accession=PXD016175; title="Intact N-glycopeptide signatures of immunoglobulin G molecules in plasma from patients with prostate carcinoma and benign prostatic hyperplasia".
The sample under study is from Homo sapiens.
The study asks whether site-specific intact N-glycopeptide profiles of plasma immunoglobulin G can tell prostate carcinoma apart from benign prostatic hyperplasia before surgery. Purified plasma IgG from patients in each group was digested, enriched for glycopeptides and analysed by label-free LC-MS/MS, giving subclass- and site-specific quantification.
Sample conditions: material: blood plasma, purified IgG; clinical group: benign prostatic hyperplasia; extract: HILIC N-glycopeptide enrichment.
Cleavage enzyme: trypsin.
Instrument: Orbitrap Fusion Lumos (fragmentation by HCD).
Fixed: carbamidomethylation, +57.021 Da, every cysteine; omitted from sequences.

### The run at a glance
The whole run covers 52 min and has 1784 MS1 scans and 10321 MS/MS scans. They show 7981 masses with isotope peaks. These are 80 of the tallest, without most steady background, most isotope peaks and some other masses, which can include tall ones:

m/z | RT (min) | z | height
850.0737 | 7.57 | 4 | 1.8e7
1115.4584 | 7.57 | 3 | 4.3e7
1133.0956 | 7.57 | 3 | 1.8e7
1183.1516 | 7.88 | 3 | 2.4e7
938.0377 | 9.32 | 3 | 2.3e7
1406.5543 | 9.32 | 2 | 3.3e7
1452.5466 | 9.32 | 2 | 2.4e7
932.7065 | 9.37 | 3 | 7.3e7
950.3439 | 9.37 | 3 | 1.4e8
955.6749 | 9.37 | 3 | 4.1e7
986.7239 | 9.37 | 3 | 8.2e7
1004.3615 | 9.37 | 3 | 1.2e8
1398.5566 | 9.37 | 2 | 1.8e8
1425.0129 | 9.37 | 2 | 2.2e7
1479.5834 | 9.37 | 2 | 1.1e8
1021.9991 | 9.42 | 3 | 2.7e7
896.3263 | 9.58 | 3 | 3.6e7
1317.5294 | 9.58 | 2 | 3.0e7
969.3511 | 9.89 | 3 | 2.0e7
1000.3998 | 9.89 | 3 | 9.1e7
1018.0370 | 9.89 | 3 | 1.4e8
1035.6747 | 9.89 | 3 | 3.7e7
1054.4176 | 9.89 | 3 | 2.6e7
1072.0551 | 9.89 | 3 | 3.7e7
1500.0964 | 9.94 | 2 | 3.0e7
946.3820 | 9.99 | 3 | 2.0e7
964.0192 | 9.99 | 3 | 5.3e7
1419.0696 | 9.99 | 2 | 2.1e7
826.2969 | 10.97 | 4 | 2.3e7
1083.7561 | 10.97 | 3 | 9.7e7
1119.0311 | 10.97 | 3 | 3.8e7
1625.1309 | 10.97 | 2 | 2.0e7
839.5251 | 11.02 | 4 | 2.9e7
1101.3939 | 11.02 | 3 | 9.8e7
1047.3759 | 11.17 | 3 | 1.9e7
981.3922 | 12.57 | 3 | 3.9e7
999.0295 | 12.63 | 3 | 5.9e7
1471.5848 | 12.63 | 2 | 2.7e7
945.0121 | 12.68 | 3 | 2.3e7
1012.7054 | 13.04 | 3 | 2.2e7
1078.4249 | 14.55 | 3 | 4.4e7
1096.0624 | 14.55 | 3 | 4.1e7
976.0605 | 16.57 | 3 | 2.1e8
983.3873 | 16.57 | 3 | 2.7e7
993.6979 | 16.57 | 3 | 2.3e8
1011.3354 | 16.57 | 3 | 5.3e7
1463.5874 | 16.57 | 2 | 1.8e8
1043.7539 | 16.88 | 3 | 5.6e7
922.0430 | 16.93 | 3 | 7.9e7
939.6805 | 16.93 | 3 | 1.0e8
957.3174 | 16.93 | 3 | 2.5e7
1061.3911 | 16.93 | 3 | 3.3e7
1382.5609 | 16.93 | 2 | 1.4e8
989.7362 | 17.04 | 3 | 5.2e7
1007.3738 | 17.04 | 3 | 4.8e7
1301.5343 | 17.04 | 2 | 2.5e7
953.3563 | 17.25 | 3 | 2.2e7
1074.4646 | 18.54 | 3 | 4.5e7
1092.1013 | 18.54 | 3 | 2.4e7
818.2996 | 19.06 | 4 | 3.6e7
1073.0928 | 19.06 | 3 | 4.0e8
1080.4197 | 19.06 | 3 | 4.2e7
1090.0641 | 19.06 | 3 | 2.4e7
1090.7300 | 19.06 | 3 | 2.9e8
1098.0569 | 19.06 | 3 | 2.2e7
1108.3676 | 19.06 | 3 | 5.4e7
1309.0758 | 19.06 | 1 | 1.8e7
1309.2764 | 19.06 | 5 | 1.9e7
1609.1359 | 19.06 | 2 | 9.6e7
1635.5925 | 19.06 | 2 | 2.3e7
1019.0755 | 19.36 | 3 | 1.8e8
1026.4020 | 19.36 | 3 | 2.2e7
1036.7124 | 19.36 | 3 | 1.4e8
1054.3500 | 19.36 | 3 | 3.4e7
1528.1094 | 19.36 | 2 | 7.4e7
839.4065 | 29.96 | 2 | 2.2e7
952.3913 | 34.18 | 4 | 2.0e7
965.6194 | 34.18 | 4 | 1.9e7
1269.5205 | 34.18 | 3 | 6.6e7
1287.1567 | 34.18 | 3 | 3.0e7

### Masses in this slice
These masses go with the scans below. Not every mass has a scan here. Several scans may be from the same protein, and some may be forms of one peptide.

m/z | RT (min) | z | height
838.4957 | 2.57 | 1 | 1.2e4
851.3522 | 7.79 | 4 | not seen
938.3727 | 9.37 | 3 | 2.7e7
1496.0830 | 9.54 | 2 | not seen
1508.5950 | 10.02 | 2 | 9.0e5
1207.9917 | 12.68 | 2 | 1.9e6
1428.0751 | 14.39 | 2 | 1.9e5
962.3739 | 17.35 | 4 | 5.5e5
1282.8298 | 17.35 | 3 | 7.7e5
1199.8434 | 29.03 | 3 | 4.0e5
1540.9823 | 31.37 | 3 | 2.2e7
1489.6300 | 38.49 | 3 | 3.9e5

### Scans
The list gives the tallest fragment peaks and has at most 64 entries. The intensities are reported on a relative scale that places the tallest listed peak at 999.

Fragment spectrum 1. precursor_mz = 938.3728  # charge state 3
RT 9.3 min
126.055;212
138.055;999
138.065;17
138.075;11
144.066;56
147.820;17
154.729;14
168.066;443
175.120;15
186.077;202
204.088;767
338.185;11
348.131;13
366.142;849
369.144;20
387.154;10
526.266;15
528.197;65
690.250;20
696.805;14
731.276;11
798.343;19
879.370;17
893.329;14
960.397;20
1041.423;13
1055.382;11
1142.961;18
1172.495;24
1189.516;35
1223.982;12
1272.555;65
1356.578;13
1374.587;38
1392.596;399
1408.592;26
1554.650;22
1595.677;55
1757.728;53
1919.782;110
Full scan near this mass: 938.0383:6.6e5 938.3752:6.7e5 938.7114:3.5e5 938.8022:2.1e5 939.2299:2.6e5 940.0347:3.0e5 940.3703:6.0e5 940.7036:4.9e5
Ranked matches:
- EEQYN[Glycan:HexNAc4Hex5]STYR with an M+1 precursor 0.90
Source protein: Immunoglobulin gamma-1 heavy chain (P0DOX5) (or a close relative)
Peak identities:
126.055;212 (none)
138.055;999 (HexNAc fragment oxonium)
138.065;17 (none)
138.075;11 (none)
144.066;56 (HexNAc fragment oxonium)
147.820;17 (none)
154.729;14 (none)
168.066;443 (HexNAc-2H2O oxonium)
175.120;15 (y(1))
186.077;202 (HexNAc-H2O oxonium)
204.088;767 (HexNAc oxonium)
338.185;11 (y(2))
348.131;13 (none)
366.142;849 (HexHexNAc oxonium)
369.144;20 (b(3)-H2O)
387.154;10 (b(3))
526.266;15 (y(4))
528.197;65 (Hex2HexNAc oxonium)
690.250;20 (none)
696.805;14 (Y1^2)
731.276;11 (none)
798.343;19 (Y2^2)
879.370;17 (Y3^2)
893.329;14 (none)
960.397;20 (Y4^2)
1041.423;13 (Y5^2)
1055.382;11 (none)
1142.961;18 (none)
1172.495;24 (none)
1189.516;35 (Y0)
1223.982;12 (none)
1272.555;65 (none)
1356.578;13 (none)
1374.587;38 (none)
1392.596;399 (Y1)
1408.592;26 (none)
1554.650;22 (none)
1595.677;55 (Y2)
1757.728;53 (Y3)
1919.782;110 (Y4)

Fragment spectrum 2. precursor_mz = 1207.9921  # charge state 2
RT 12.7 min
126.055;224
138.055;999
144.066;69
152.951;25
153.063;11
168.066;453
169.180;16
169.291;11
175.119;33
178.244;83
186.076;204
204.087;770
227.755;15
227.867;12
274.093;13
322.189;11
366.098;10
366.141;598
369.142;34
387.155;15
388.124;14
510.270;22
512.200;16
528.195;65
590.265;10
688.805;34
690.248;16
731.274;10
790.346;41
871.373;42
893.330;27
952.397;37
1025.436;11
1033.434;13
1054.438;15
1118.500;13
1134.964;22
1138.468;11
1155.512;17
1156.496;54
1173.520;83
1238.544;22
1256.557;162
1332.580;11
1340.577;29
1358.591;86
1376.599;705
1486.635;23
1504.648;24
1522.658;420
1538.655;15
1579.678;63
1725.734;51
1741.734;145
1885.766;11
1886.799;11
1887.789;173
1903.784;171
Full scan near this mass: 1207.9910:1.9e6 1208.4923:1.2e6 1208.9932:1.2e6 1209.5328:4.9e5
Ranked matches:
- EEQYN[Glycan:HexNAc3Hex3Fuc1]STFR 0.90
Source protein: Immunoglobulin heavy constant gamma 3 (IGHG3, P01860)
Peak identities:
126.055;224 (none)
138.055;999 (HexNAc fragment oxonium)
144.066;69 (HexNAc fragment oxonium)
152.951;25 (none)
153.063;11 (none)
168.066;453 (HexNAc-2H2O oxonium)
169.180;16 (none)
169.291;11 (none)
175.119;33 (y(1))
178.244;83 (none)
186.076;204 (HexNAc-H2O oxonium)
204.087;770 (HexNAc oxonium)
227.755;15 (none)
227.867;12 (none)
274.093;13 (none)
322.189;11 (y(2))
366.098;10 (none)
366.141;598 (HexHexNAc oxonium)
369.142;34 (b(3)-H2O)
387.155;15 (b(3))
388.124;14 (none)
510.270;22 (y(4))
512.200;16 (HexHexNAcFuc oxonium)
528.195;65 (Hex2HexNAc oxonium)
590.265;10 (none)
688.805;34 (Y1^2)
690.248;16 (none)
731.274;10 (none)
790.346;41 (Y2^2)
871.373;42 (Y3^2)
893.330;27 (none)
952.397;37 (Y4^2)
1025.436;11 (none)
1033.434;13 (Y5^2)
1054.438;15 (none)
1118.500;13 (none)
1134.964;22 (none)
1138.468;11 (none)
1155.512;17 (none)
1156.496;54 (none)
1173.520;83 (Y0)
1238.544;22 (none)
1256.557;162 (none)
1332.580;11 (none)
1340.577;29 (none)
1358.591;86 (none)
1376.599;705 (Y1)
1486.635;23 (none)
1504.648;24 (none)
1522.658;420 (Y1+Fuc)
1538.655;15 (none)
1579.678;63 (Y2)
1725.734;51 (Y2+Fuc)
1741.734;145 (Y3)
1885.766;11 (none)
1886.799;11 (none)
1887.789;173 (none)
1903.784;171 (Y4)

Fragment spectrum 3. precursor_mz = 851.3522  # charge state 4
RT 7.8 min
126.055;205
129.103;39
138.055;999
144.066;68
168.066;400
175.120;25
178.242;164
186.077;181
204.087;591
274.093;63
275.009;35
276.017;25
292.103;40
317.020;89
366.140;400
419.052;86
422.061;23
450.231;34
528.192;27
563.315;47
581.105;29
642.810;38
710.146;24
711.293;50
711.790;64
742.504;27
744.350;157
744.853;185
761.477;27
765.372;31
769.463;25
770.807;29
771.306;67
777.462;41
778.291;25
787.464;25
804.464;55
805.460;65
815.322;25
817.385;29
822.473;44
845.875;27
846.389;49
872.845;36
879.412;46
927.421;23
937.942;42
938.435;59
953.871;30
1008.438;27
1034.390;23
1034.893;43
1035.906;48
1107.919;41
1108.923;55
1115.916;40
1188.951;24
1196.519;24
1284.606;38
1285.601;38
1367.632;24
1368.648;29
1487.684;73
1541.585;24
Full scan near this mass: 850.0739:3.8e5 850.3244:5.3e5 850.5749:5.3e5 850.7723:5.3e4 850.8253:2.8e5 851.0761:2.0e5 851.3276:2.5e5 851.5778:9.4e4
Ranked matches:
- YKNNSDISSTR plus an N-glycan near 2118 Da; its composition is open 0.90
Source protein: Immunoglobulin heavy constant mu (IGHM, P01871)
Peak identities:
126.055;205 (none)
129.103;39 (none)
138.055;999 (HexNAc fragment oxonium)
144.066;68 (HexNAc fragment oxonium)
168.066;400 (HexNAc-2H2O oxonium)
175.120;25 (y(1))
178.242;164 (none)
186.077;181 (HexNAc-H2O oxonium)
204.087;591 (HexNAc oxonium)
274.093;63 (none)
275.009;35 (none)
276.017;25 (none)
292.103;40 (none)
317.020;89 (none)
366.140;400 (HexHexNAc oxonium)
419.052;86 (none)
422.061;23 (none)
450.231;34 (y(4))
528.192;27 (Hex2HexNAc oxonium)
563.315;47 (y(5))
581.105;29 (none)
642.810;38 (Y0^2)
710.146;24 (none)
711.293;50 (none)
711.790;64 (none)
742.504;27 (none)
744.350;157 (Y1^2)
744.853;185 (Y1^2 M+1)
761.477;27 (none)
765.372;31 (y(7))
769.463;25 (none)
770.807;29 (none)
771.306;67 (none)
777.462;41 (none)
778.291;25 (none)
787.464;25 (none)
804.464;55 (none)
805.460;65 (none)
815.322;25 (none)
817.385;29 (b(7)-H2O)
822.473;44 (none)
845.875;27 (none)
846.389;49 (none)
872.845;36 (none)
879.412;46 (y(8))
927.421;23 (none)
937.942;42 (none)
938.435;59 (none)
953.871;30 (none)
1008.438;27 (none)
1034.390;23 (none)
1034.893;43 (none)
1035.906;48 (none)
1107.919;41 (none)
1108.923;55 (none)
1115.916;40 (none)
1188.951;24 (none)
1196.519;24 (none)
1284.606;38 (Y0)
1285.601;38 (Y0 M+1)
1367.632;24 (none)
1368.648;29 (none)
1487.684;73 (Y1)
1541.585;24 (none)

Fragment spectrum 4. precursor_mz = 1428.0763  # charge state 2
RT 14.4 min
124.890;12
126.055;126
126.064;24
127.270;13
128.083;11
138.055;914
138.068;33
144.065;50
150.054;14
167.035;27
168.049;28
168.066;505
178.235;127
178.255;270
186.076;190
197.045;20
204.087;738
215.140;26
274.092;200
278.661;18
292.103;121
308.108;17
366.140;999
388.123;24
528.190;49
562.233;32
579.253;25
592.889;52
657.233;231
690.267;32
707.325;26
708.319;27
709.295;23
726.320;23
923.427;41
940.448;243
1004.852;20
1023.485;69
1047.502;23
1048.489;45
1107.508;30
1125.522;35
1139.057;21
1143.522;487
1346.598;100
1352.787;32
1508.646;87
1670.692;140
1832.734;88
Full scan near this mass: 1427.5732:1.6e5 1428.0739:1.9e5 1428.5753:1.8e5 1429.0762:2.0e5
Ranked matches:
- TLFCN[Glycan:HexNAc4Hex5NeuAc1]ASK with an M+1 precursor 0.90
Source protein: C4b-binding protein beta chain (C4BPB, P20851)
Peak identities:
124.890;12 (none)
126.055;126 (none)
126.064;24 (none)
127.270;13 (none)
128.083;11 (none)
138.055;914 (HexNAc fragment oxonium)
138.068;33 (none)
144.065;50 (HexNAc fragment oxonium)
150.054;14 (none)
167.035;27 (none)
168.049;28 (none)
168.066;505 (HexNAc-2H2O oxonium)
178.235;127 (none)
178.255;270 (none)
186.076;190 (HexNAc-H2O oxonium)
197.045;20 (none)
204.087;738 (HexNAc oxonium)
215.140;26 (b(2))
274.092;200 (NeuAc-H2O oxonium)
278.661;18 (none)
292.103;121 (NeuAc oxonium)
308.108;17 (int FC)
366.140;999 (HexHexNAc oxonium)
388.123;24 (none)
528.190;49 (Hex2HexNAc oxonium)
562.233;32 (y(5)-NH3)
579.253;25 (y(5))
592.889;52 (none)
657.233;231 (HexHexNAcNeuAc oxonium)
690.267;32 (none)
707.325;26 (b(6))
708.319;27 (y(6)-H2O)
709.295;23 (y(6)-NH3)
726.320;23 (y(6))
923.427;41 (none)
940.448;243 (Y0)
1004.852;20 (none)
1023.485;69 (none)
1047.502;23 (none)
1048.489;45 (none)
1107.508;30 (none)
1125.522;35 (none)
1139.057;21 (none)
1143.522;487 (Y1)
1346.598;100 (Y2)
1352.787;32 (none)
1508.646;87 (Y3)
1670.692;140 (Y4)
1832.734;88 (none)

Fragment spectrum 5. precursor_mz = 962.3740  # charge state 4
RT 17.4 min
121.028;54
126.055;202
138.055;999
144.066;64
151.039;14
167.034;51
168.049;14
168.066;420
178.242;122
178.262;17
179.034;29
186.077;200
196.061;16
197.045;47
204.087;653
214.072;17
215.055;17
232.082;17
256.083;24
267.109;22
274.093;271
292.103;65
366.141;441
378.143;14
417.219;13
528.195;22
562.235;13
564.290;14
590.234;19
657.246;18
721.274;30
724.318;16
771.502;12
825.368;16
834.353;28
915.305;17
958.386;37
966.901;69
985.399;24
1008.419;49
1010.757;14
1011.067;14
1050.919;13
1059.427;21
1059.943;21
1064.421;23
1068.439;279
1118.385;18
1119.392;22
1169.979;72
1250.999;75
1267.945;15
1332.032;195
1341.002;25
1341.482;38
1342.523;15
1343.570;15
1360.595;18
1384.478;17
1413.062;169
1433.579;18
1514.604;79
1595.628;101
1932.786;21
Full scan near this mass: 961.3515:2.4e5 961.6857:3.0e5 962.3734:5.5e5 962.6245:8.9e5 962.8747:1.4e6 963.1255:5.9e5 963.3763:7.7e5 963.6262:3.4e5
Ranked matches:
- HEEGHMLN[Glycan:HexNAc4Hex5NeuAc1]CTCFGQGR 0.90
Source protein: Fibronectin (FN1, P02751)
Peak identities:
121.028;54 (none)
126.055;202 (none)
138.055;999 (HexNAc fragment oxonium)
144.066;64 (HexNAc fragment oxonium)
151.039;14 (none)
167.034;51 (none)
168.049;14 (none)
168.066;420 (HexNAc-2H2O oxonium)
178.242;122 (none)
178.262;17 (none)
179.034;29 (none)
186.077;200 (HexNAc-H2O oxonium)
196.061;16 (none)
197.045;47 (none)
204.087;653 (HexNAc oxonium)
214.072;17 (none)
215.055;17 (none)
232.082;17 (none)
256.083;24 (none)
267.109;22 (b(2))
274.093;271 (NeuAc-H2O oxonium)
292.103;65 (NeuAc oxonium)
366.141;441 (HexHexNAc oxonium)
378.143;14 (b(3)-H2O)
417.219;13 (y(4))
528.195;22 (Hex2HexNAc oxonium)
562.235;13 (a(5))
564.290;14 (y(5))
590.234;19 (b(5))
657.246;18 (none)
721.274;30 (b(6))
724.318;16 (y(6))
771.502;12 (none)
825.368;16 (y(7))
834.353;28 (b(7))
915.305;17 (none)
958.386;37 (none)
966.901;69 (Y0^2)
985.399;24 (y(8))
1008.419;49 (none)
1010.757;14 (none)
1011.067;14 (none)
1050.919;13 (none)
1059.427;21 (none)
1059.943;21 (none)
1064.421;23 (none)
1068.439;279 (Y1^2)
1118.385;18 (none)
1119.392;22 (none)
1169.979;72 (Y2^2)
1250.999;75 (Y3^2)
1267.945;15 (none)
1332.032;195 (Y4^2)
1341.002;25 (none)
1341.482;38 (none)
1342.523;15 (none)
1343.570;15 (y(11))
1360.595;18 (none)
1384.478;17 (none)
1413.062;169 (Y5^2)
1433.579;18 (none)
1514.604;79 (none)
1595.628;101 (none)
1932.786;21 (Y0)

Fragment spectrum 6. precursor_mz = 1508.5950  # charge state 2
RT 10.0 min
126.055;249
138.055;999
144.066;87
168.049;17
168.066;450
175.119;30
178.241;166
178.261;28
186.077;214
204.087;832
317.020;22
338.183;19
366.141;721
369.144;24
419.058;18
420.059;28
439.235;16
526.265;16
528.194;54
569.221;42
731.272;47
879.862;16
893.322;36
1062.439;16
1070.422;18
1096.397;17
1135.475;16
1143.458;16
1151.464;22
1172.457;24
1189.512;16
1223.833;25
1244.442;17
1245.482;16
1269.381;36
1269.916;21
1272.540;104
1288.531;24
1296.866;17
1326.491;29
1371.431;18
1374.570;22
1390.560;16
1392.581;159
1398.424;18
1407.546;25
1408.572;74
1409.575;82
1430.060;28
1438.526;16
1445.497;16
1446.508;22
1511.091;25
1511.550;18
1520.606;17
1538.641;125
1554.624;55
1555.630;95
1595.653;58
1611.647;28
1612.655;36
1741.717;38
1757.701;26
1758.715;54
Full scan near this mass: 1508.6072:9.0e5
Ranked matches:
- EEQYNSTYR carrying about 1826 Da of N-glycan of unsettled composition, taking the precursor as the M+1 isotope peak 0.90
Source protein: Immunoglobulin gamma-1 heavy chain (P0DOX5) (or a close relative)
Peak identities:
126.055;249 (none)
138.055;999 (HexNAc fragment oxonium)
144.066;87 (HexNAc fragment oxonium)
168.049;17 (none)
168.066;450 (HexNAc-2H2O oxonium)
175.119;30 (y(1))
178.241;166 (none)
178.261;28 (none)
186.077;214 (HexNAc-H2O oxonium)
204.087;832 (HexNAc oxonium)
317.020;22 (none)
338.183;19 (y(2))
366.141;721 (HexHexNAc oxonium)
369.144;24 (b(3)-H2O)
419.058;18 (none)
420.059;28 (none)
439.235;16 (y(3))
526.265;16 (y(4))
528.194;54 (Hex2HexNAc oxonium)
569.221;42 (none)
731.272;47 (none)
879.862;16 (none)
893.322;36 (none)
1062.439;16 (none)
1070.422;18 (none)
1096.397;17 (none)
1135.475;16 (none)
1143.458;16 (none)
1151.464;22 (none)
1172.457;24 (none)
1189.512;16 (Y0)
1223.833;25 (none)
1244.442;17 (none)
1245.482;16 (none)
1269.381;36 (none)
1269.916;21 (none)
1272.540;104 (none)
1288.531;24 (none)
1296.866;17 (none)
1326.491;29 (none)
1371.431;18 (none)
1374.570;22 (none)
1390.560;16 (none)
1392.581;159 (Y1)
1398.424;18 (none)
1407.546;25 (none)
1408.572;74 (none)
1409.575;82 (none)
1430.060;28 (none)
1438.526;16 (none)
1445.497;16 (none)
1446.508;22 (none)
1511.091;25 (none)
1511.550;18 (none)
1520.606;17 (none)
1538.641;125 (none)
1554.624;55 (none)
1555.630;95 (none)
1595.653;58 (Y2)
1611.647;28 (none)
1612.655;36 (none)
1741.717;38 (none)
1757.701;26 (Y3)
1758.715;54 (Y3 M+1)

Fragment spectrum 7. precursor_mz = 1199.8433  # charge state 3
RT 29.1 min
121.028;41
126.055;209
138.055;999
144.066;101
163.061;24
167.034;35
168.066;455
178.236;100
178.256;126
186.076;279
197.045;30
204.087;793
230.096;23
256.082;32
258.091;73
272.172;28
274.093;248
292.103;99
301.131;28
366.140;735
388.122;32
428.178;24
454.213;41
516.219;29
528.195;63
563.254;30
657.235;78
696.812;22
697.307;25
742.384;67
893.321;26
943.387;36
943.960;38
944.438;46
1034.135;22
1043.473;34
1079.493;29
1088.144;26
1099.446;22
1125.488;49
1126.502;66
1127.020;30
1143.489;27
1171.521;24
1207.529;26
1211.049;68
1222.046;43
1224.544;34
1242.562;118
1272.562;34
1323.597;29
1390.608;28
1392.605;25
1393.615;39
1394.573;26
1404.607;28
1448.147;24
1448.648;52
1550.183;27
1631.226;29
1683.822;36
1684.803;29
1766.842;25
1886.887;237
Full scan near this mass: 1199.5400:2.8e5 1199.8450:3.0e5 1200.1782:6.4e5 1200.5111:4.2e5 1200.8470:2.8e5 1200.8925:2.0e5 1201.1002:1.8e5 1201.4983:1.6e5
Ranked matches:
- LAN[Glycan:HexNAc4Hex5NeuAc1]LTQGEDQYYLR 0.90
Source protein: Clusterin (CLU, P10909)
Peak identities:
121.028;41 (none)
126.055;209 (none)
138.055;999 (HexNAc fragment oxonium)
144.066;101 (HexNAc fragment oxonium)
163.061;24 (none)
167.034;35 (none)
168.066;455 (HexNAc-2H2O oxonium)
178.236;100 (none)
178.256;126 (none)
186.076;279 (HexNAc-H2O oxonium)
197.045;30 (none)
204.087;793 (HexNAc oxonium)
230.096;23 (none)
256.082;32 (none)
258.091;73 (none)
272.172;28 (none)
274.093;248 (NeuAc-H2O oxonium)
292.103;99 (NeuAc oxonium)
301.131;28 (none)
366.140;735 (HexHexNAc oxonium)
388.122;32 (none)
428.178;24 (none)
454.213;41 (none)
516.219;29 (none)
528.195;63 (Hex2HexNAc oxonium)
563.254;30 (none)
657.235;78 (HexHexNAcNeuAc oxonium)
696.812;22 (none)
697.307;25 (none)
742.384;67 (y(5))
893.321;26 (none)
943.387;36 (none)
943.960;38 (Y1^2)
944.438;46 (none)
1034.135;22 (none)
1043.473;34 (y(8))
1079.493;29 (none)
1088.144;26 (none)
1099.446;22 (none)
1125.488;49 (none)
1126.502;66 (none)
1127.020;30 (none)
1143.489;27 (none)
1171.521;24 (y(9))
1207.529;26 (Y4^2)
1211.049;68 (none)
1222.046;43 (none)
1224.544;34 (none)
1242.562;118 (none)
1272.562;34 (y(10))
1323.597;29 (none)
1390.608;28 (none)
1392.605;25 (none)
1393.615;39 (none)
1394.573;26 (none)
1404.607;28 (none)
1448.147;24 (none)
1448.648;52 (none)
1550.183;27 (none)
1631.226;29 (none)
1683.822;36 (Y0)
1684.803;29 (none)
1766.842;25 (none)
1886.887;237 (Y1)

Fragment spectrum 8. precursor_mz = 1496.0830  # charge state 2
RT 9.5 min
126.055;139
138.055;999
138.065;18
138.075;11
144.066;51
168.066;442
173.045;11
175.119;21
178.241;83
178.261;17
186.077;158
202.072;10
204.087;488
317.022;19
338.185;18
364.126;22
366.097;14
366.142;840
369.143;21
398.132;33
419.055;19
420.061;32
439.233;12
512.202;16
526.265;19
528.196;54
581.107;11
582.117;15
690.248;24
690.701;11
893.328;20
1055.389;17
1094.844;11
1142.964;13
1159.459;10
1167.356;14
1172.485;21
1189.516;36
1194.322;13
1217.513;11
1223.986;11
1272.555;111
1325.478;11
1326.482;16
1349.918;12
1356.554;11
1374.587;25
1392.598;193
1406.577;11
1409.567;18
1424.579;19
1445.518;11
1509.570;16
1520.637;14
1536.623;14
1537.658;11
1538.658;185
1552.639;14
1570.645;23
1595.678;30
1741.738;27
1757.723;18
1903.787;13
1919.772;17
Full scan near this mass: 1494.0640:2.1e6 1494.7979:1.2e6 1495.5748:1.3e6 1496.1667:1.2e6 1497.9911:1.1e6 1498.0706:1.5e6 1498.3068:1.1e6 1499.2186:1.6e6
Ranked matches: unassigned

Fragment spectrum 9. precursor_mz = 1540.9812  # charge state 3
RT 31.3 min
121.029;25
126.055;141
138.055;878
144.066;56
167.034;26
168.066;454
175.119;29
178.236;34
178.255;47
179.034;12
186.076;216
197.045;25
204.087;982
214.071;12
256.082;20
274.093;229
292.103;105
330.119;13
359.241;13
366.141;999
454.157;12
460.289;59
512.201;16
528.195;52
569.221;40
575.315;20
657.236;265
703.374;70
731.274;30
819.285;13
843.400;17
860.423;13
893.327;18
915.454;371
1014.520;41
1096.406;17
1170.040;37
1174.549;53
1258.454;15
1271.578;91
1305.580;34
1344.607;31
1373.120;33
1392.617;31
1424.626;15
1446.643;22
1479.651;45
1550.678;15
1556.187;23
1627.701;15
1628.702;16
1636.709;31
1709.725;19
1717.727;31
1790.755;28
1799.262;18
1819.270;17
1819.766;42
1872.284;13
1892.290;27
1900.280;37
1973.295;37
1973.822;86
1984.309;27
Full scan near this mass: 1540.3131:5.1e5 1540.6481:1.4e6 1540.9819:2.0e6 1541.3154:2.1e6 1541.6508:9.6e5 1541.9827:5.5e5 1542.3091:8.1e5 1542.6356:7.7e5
Ranked matches:
- GLTFQQNASSMCVPDQDTAIR plus an N-glycan near 2280 Da; its composition is open, taking the precursor as the M+2 isotope peak 0.90
Source protein: Immunoglobulin heavy constant mu (IGHM, P01871) (or a close relative)
Peak identities:
121.029;25 (none)
126.055;141 (none)
138.055;878 (HexNAc fragment oxonium)
144.066;56 (HexNAc fragment oxonium)
167.034;26 (none)
168.066;454 (HexNAc-2H2O oxonium)
175.119;29 (y(1))
178.236;34 (none)
178.255;47 (none)
179.034;12 (none)
186.076;216 (HexNAc-H2O oxonium)
197.045;25 (none)
204.087;982 (HexNAc oxonium)
214.071;12 (none)
256.082;20 (none)
274.093;229 (none)
292.103;105 (none)
330.119;13 (none)
359.241;13 (y(3))
366.141;999 (HexHexNAc oxonium)
454.157;12 (none)
460.289;59 (y(4))
512.201;16 (HexHexNAcFuc oxonium)
528.195;52 (Hex2HexNAc oxonium)
569.221;40 (none)
575.315;20 (y(5))
657.236;265 (none)
703.374;70 (y(6))
731.274;30 (none)
819.285;13 (none)
843.400;17 (b(8)-NH3)
860.423;13 (b(8))
893.327;18 (none)
915.454;371 (y(8))
1014.520;41 (y(9))
1096.406;17 (none)
1170.040;37 (Y0^2)
1174.549;53 (y(10))
1258.454;15 (none)
1271.578;91 (Y1^2)
1305.580;34 (y(11))
1344.607;31 (Y1+Fuc^2)
1373.120;33 (Y2^2)
1392.617;31 (y(12))
1424.626;15 (b(13))
1446.643;22 (none)
1479.651;45 (y(13))
1550.678;15 (y(14))
1556.187;23 (none)
1627.701;15 (none)
1628.702;16 (none)
1636.709;31 (b(15))
1709.725;19 (none)
1717.727;31 (none)
1790.755;28 (none)
1799.262;18 (none)
1819.270;17 (none)
1819.766;42 (none)
1872.284;13 (none)
1892.290;27 (none)
1900.280;37 (none)
1973.295;37 (none)
1973.822;86 (none)
1984.309;27 (none)

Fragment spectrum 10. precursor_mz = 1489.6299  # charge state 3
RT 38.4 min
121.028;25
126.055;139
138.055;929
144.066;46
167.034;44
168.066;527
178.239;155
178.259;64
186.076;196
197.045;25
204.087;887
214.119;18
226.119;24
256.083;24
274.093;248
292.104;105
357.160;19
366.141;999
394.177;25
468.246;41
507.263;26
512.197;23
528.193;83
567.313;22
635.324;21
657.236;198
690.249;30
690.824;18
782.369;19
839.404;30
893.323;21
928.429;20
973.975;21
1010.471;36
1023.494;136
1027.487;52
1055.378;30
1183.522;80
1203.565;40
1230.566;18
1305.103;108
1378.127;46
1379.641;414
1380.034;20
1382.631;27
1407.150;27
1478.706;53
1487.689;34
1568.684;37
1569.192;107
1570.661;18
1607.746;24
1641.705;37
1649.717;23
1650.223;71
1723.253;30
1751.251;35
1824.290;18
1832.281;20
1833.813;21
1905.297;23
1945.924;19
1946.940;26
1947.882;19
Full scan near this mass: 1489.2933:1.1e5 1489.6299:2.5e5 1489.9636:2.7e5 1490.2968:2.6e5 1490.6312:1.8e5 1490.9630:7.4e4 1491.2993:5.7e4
Ranked matches:
- N[Glycan:HexNAc4Hex5Fuc1NeuAc1]VSCPQLEVPVCPSGFQLSCK with an M+1 precursor 0.90
Source protein: von Willebrand factor (VWF, P04275)
Peak identities:
121.028;25 (none)
126.055;139 (none)
138.055;929 (HexNAc fragment oxonium)
144.066;46 (HexNAc fragment oxonium)
167.034;44 (none)
168.066;527 (HexNAc-2H2O oxonium)
178.239;155 (none)
178.259;64 (none)
186.076;196 (HexNAc-H2O oxonium)
197.045;25 (none)
204.087;887 (HexNAc oxonium)
214.119;18 (b(2))
226.119;24 (int PQ)
256.083;24 (none)
274.093;248 (NeuAc-H2O oxonium)
292.104;105 (NeuAc oxonium)
357.160;19 (int PVC)
366.141;999 (HexHexNAc oxonium)
394.177;25 (y(3))
468.246;41 (int PQLE)
507.263;26 (y(4))
512.197;23 (HexHexNAcFuc oxonium)
528.193;83 (Hex2HexNAc oxonium)
567.313;22 (int PQLEV)
635.324;21 (y(5))
657.236;198 (HexHexNAcNeuAc oxonium)
690.249;30 (none)
690.824;18 (none)
782.369;19 (none)
839.404;30 (y(7))
893.323;21 (none)
928.429;20 (b(8))
973.975;21 (none)
1010.471;36 (b(9)-NH3)
1023.494;136 (y(9))
1027.487;52 (b(9))
1055.378;30 (none)
1183.522;80 (y(10))
1203.565;40 (Y0^2)
1230.566;18 (none)
1305.103;108 (Y1^2)
1378.127;46 (Y1+Fuc^2)
1379.641;414 (y(12))
1380.034;20 (none)
1382.631;27 (none)
1407.150;27 (none)
1478.706;53 (y(13))
1487.689;34 (Y3^2)
1568.684;37 (Y4^2)
1569.192;107 (Y4^2 M+1)
1570.661;18 (none)
1607.746;24 (y(14))
1641.705;37 (none)
1649.717;23 (Y5^2)
1650.223;71 (Y5^2 M+1)
1723.253;30 (none)
1751.251;35 (none)
1824.290;18 (none)
1832.281;20 (none)
1833.813;21 (none)
1905.297;23 (none)
1945.924;19 (y(17))
1946.940;26 (y(17) M+1)
1947.882;19 (none)

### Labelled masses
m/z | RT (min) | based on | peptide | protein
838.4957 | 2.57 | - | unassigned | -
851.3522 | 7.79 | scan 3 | YKNNSDISSTR plus an N-glycan near 2118 Da; its composition is open | IGHM
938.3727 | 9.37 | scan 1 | EEQYN[Glycan:HexNAc4Hex5]STYR with an M+1 precursor | Immunoglobulin gamma-1 heavy chain (P0DOX5) (or a close relative)
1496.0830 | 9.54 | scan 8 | unassigned | -
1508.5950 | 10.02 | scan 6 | EEQYNSTYR with an N-glycan of about 1826 Da, composition not settled, taking the precursor as the M+1 isotope peak | Immunoglobulin gamma-1 heavy chain (P0DOX5) (or a close relative)
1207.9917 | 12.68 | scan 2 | EEQYN[Glycan:HexNAc3Hex3Fuc1]STFR | IGHG3
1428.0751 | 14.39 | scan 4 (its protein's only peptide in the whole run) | TLFCN[Glycan:HexNAc4Hex5NeuAc1]ASK with an M+1 precursor | C4BPB (rests on one peptide)
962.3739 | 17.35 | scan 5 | HEEGHMLN[Glycan:HexNAc4Hex5NeuAc1]CTCFGQGR | FN1
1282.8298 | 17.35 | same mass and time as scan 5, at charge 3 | HEEGHMLN[Glycan:HexNAc4Hex5NeuAc1]CTCFGQGR | FN1
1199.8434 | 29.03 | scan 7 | LAN[Glycan:HexNAc4Hex5NeuAc1]LTQGEDQYYLR | CLU
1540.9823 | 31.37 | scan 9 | GLTFQQNASSMCVPDQDTAIR with an N-glycan of about 2280 Da, composition not settled, taking the precursor as the M+2 isotope peak | IGHM (or a close relative)
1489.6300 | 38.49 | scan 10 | N[Glycan:HexNAc4Hex5Fuc1NeuAc1]VSCPQLEVPVCPSGFQLSCK with an M+1 precursor | VWF

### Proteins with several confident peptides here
- Scans 3 and 9: 2 peptides of Immunoglobulin heavy constant mu (IGHM, P01871). These scans cover residues 44-54 and 203-223 of its 474 residues. 1 of the peptides could also come from a close relative.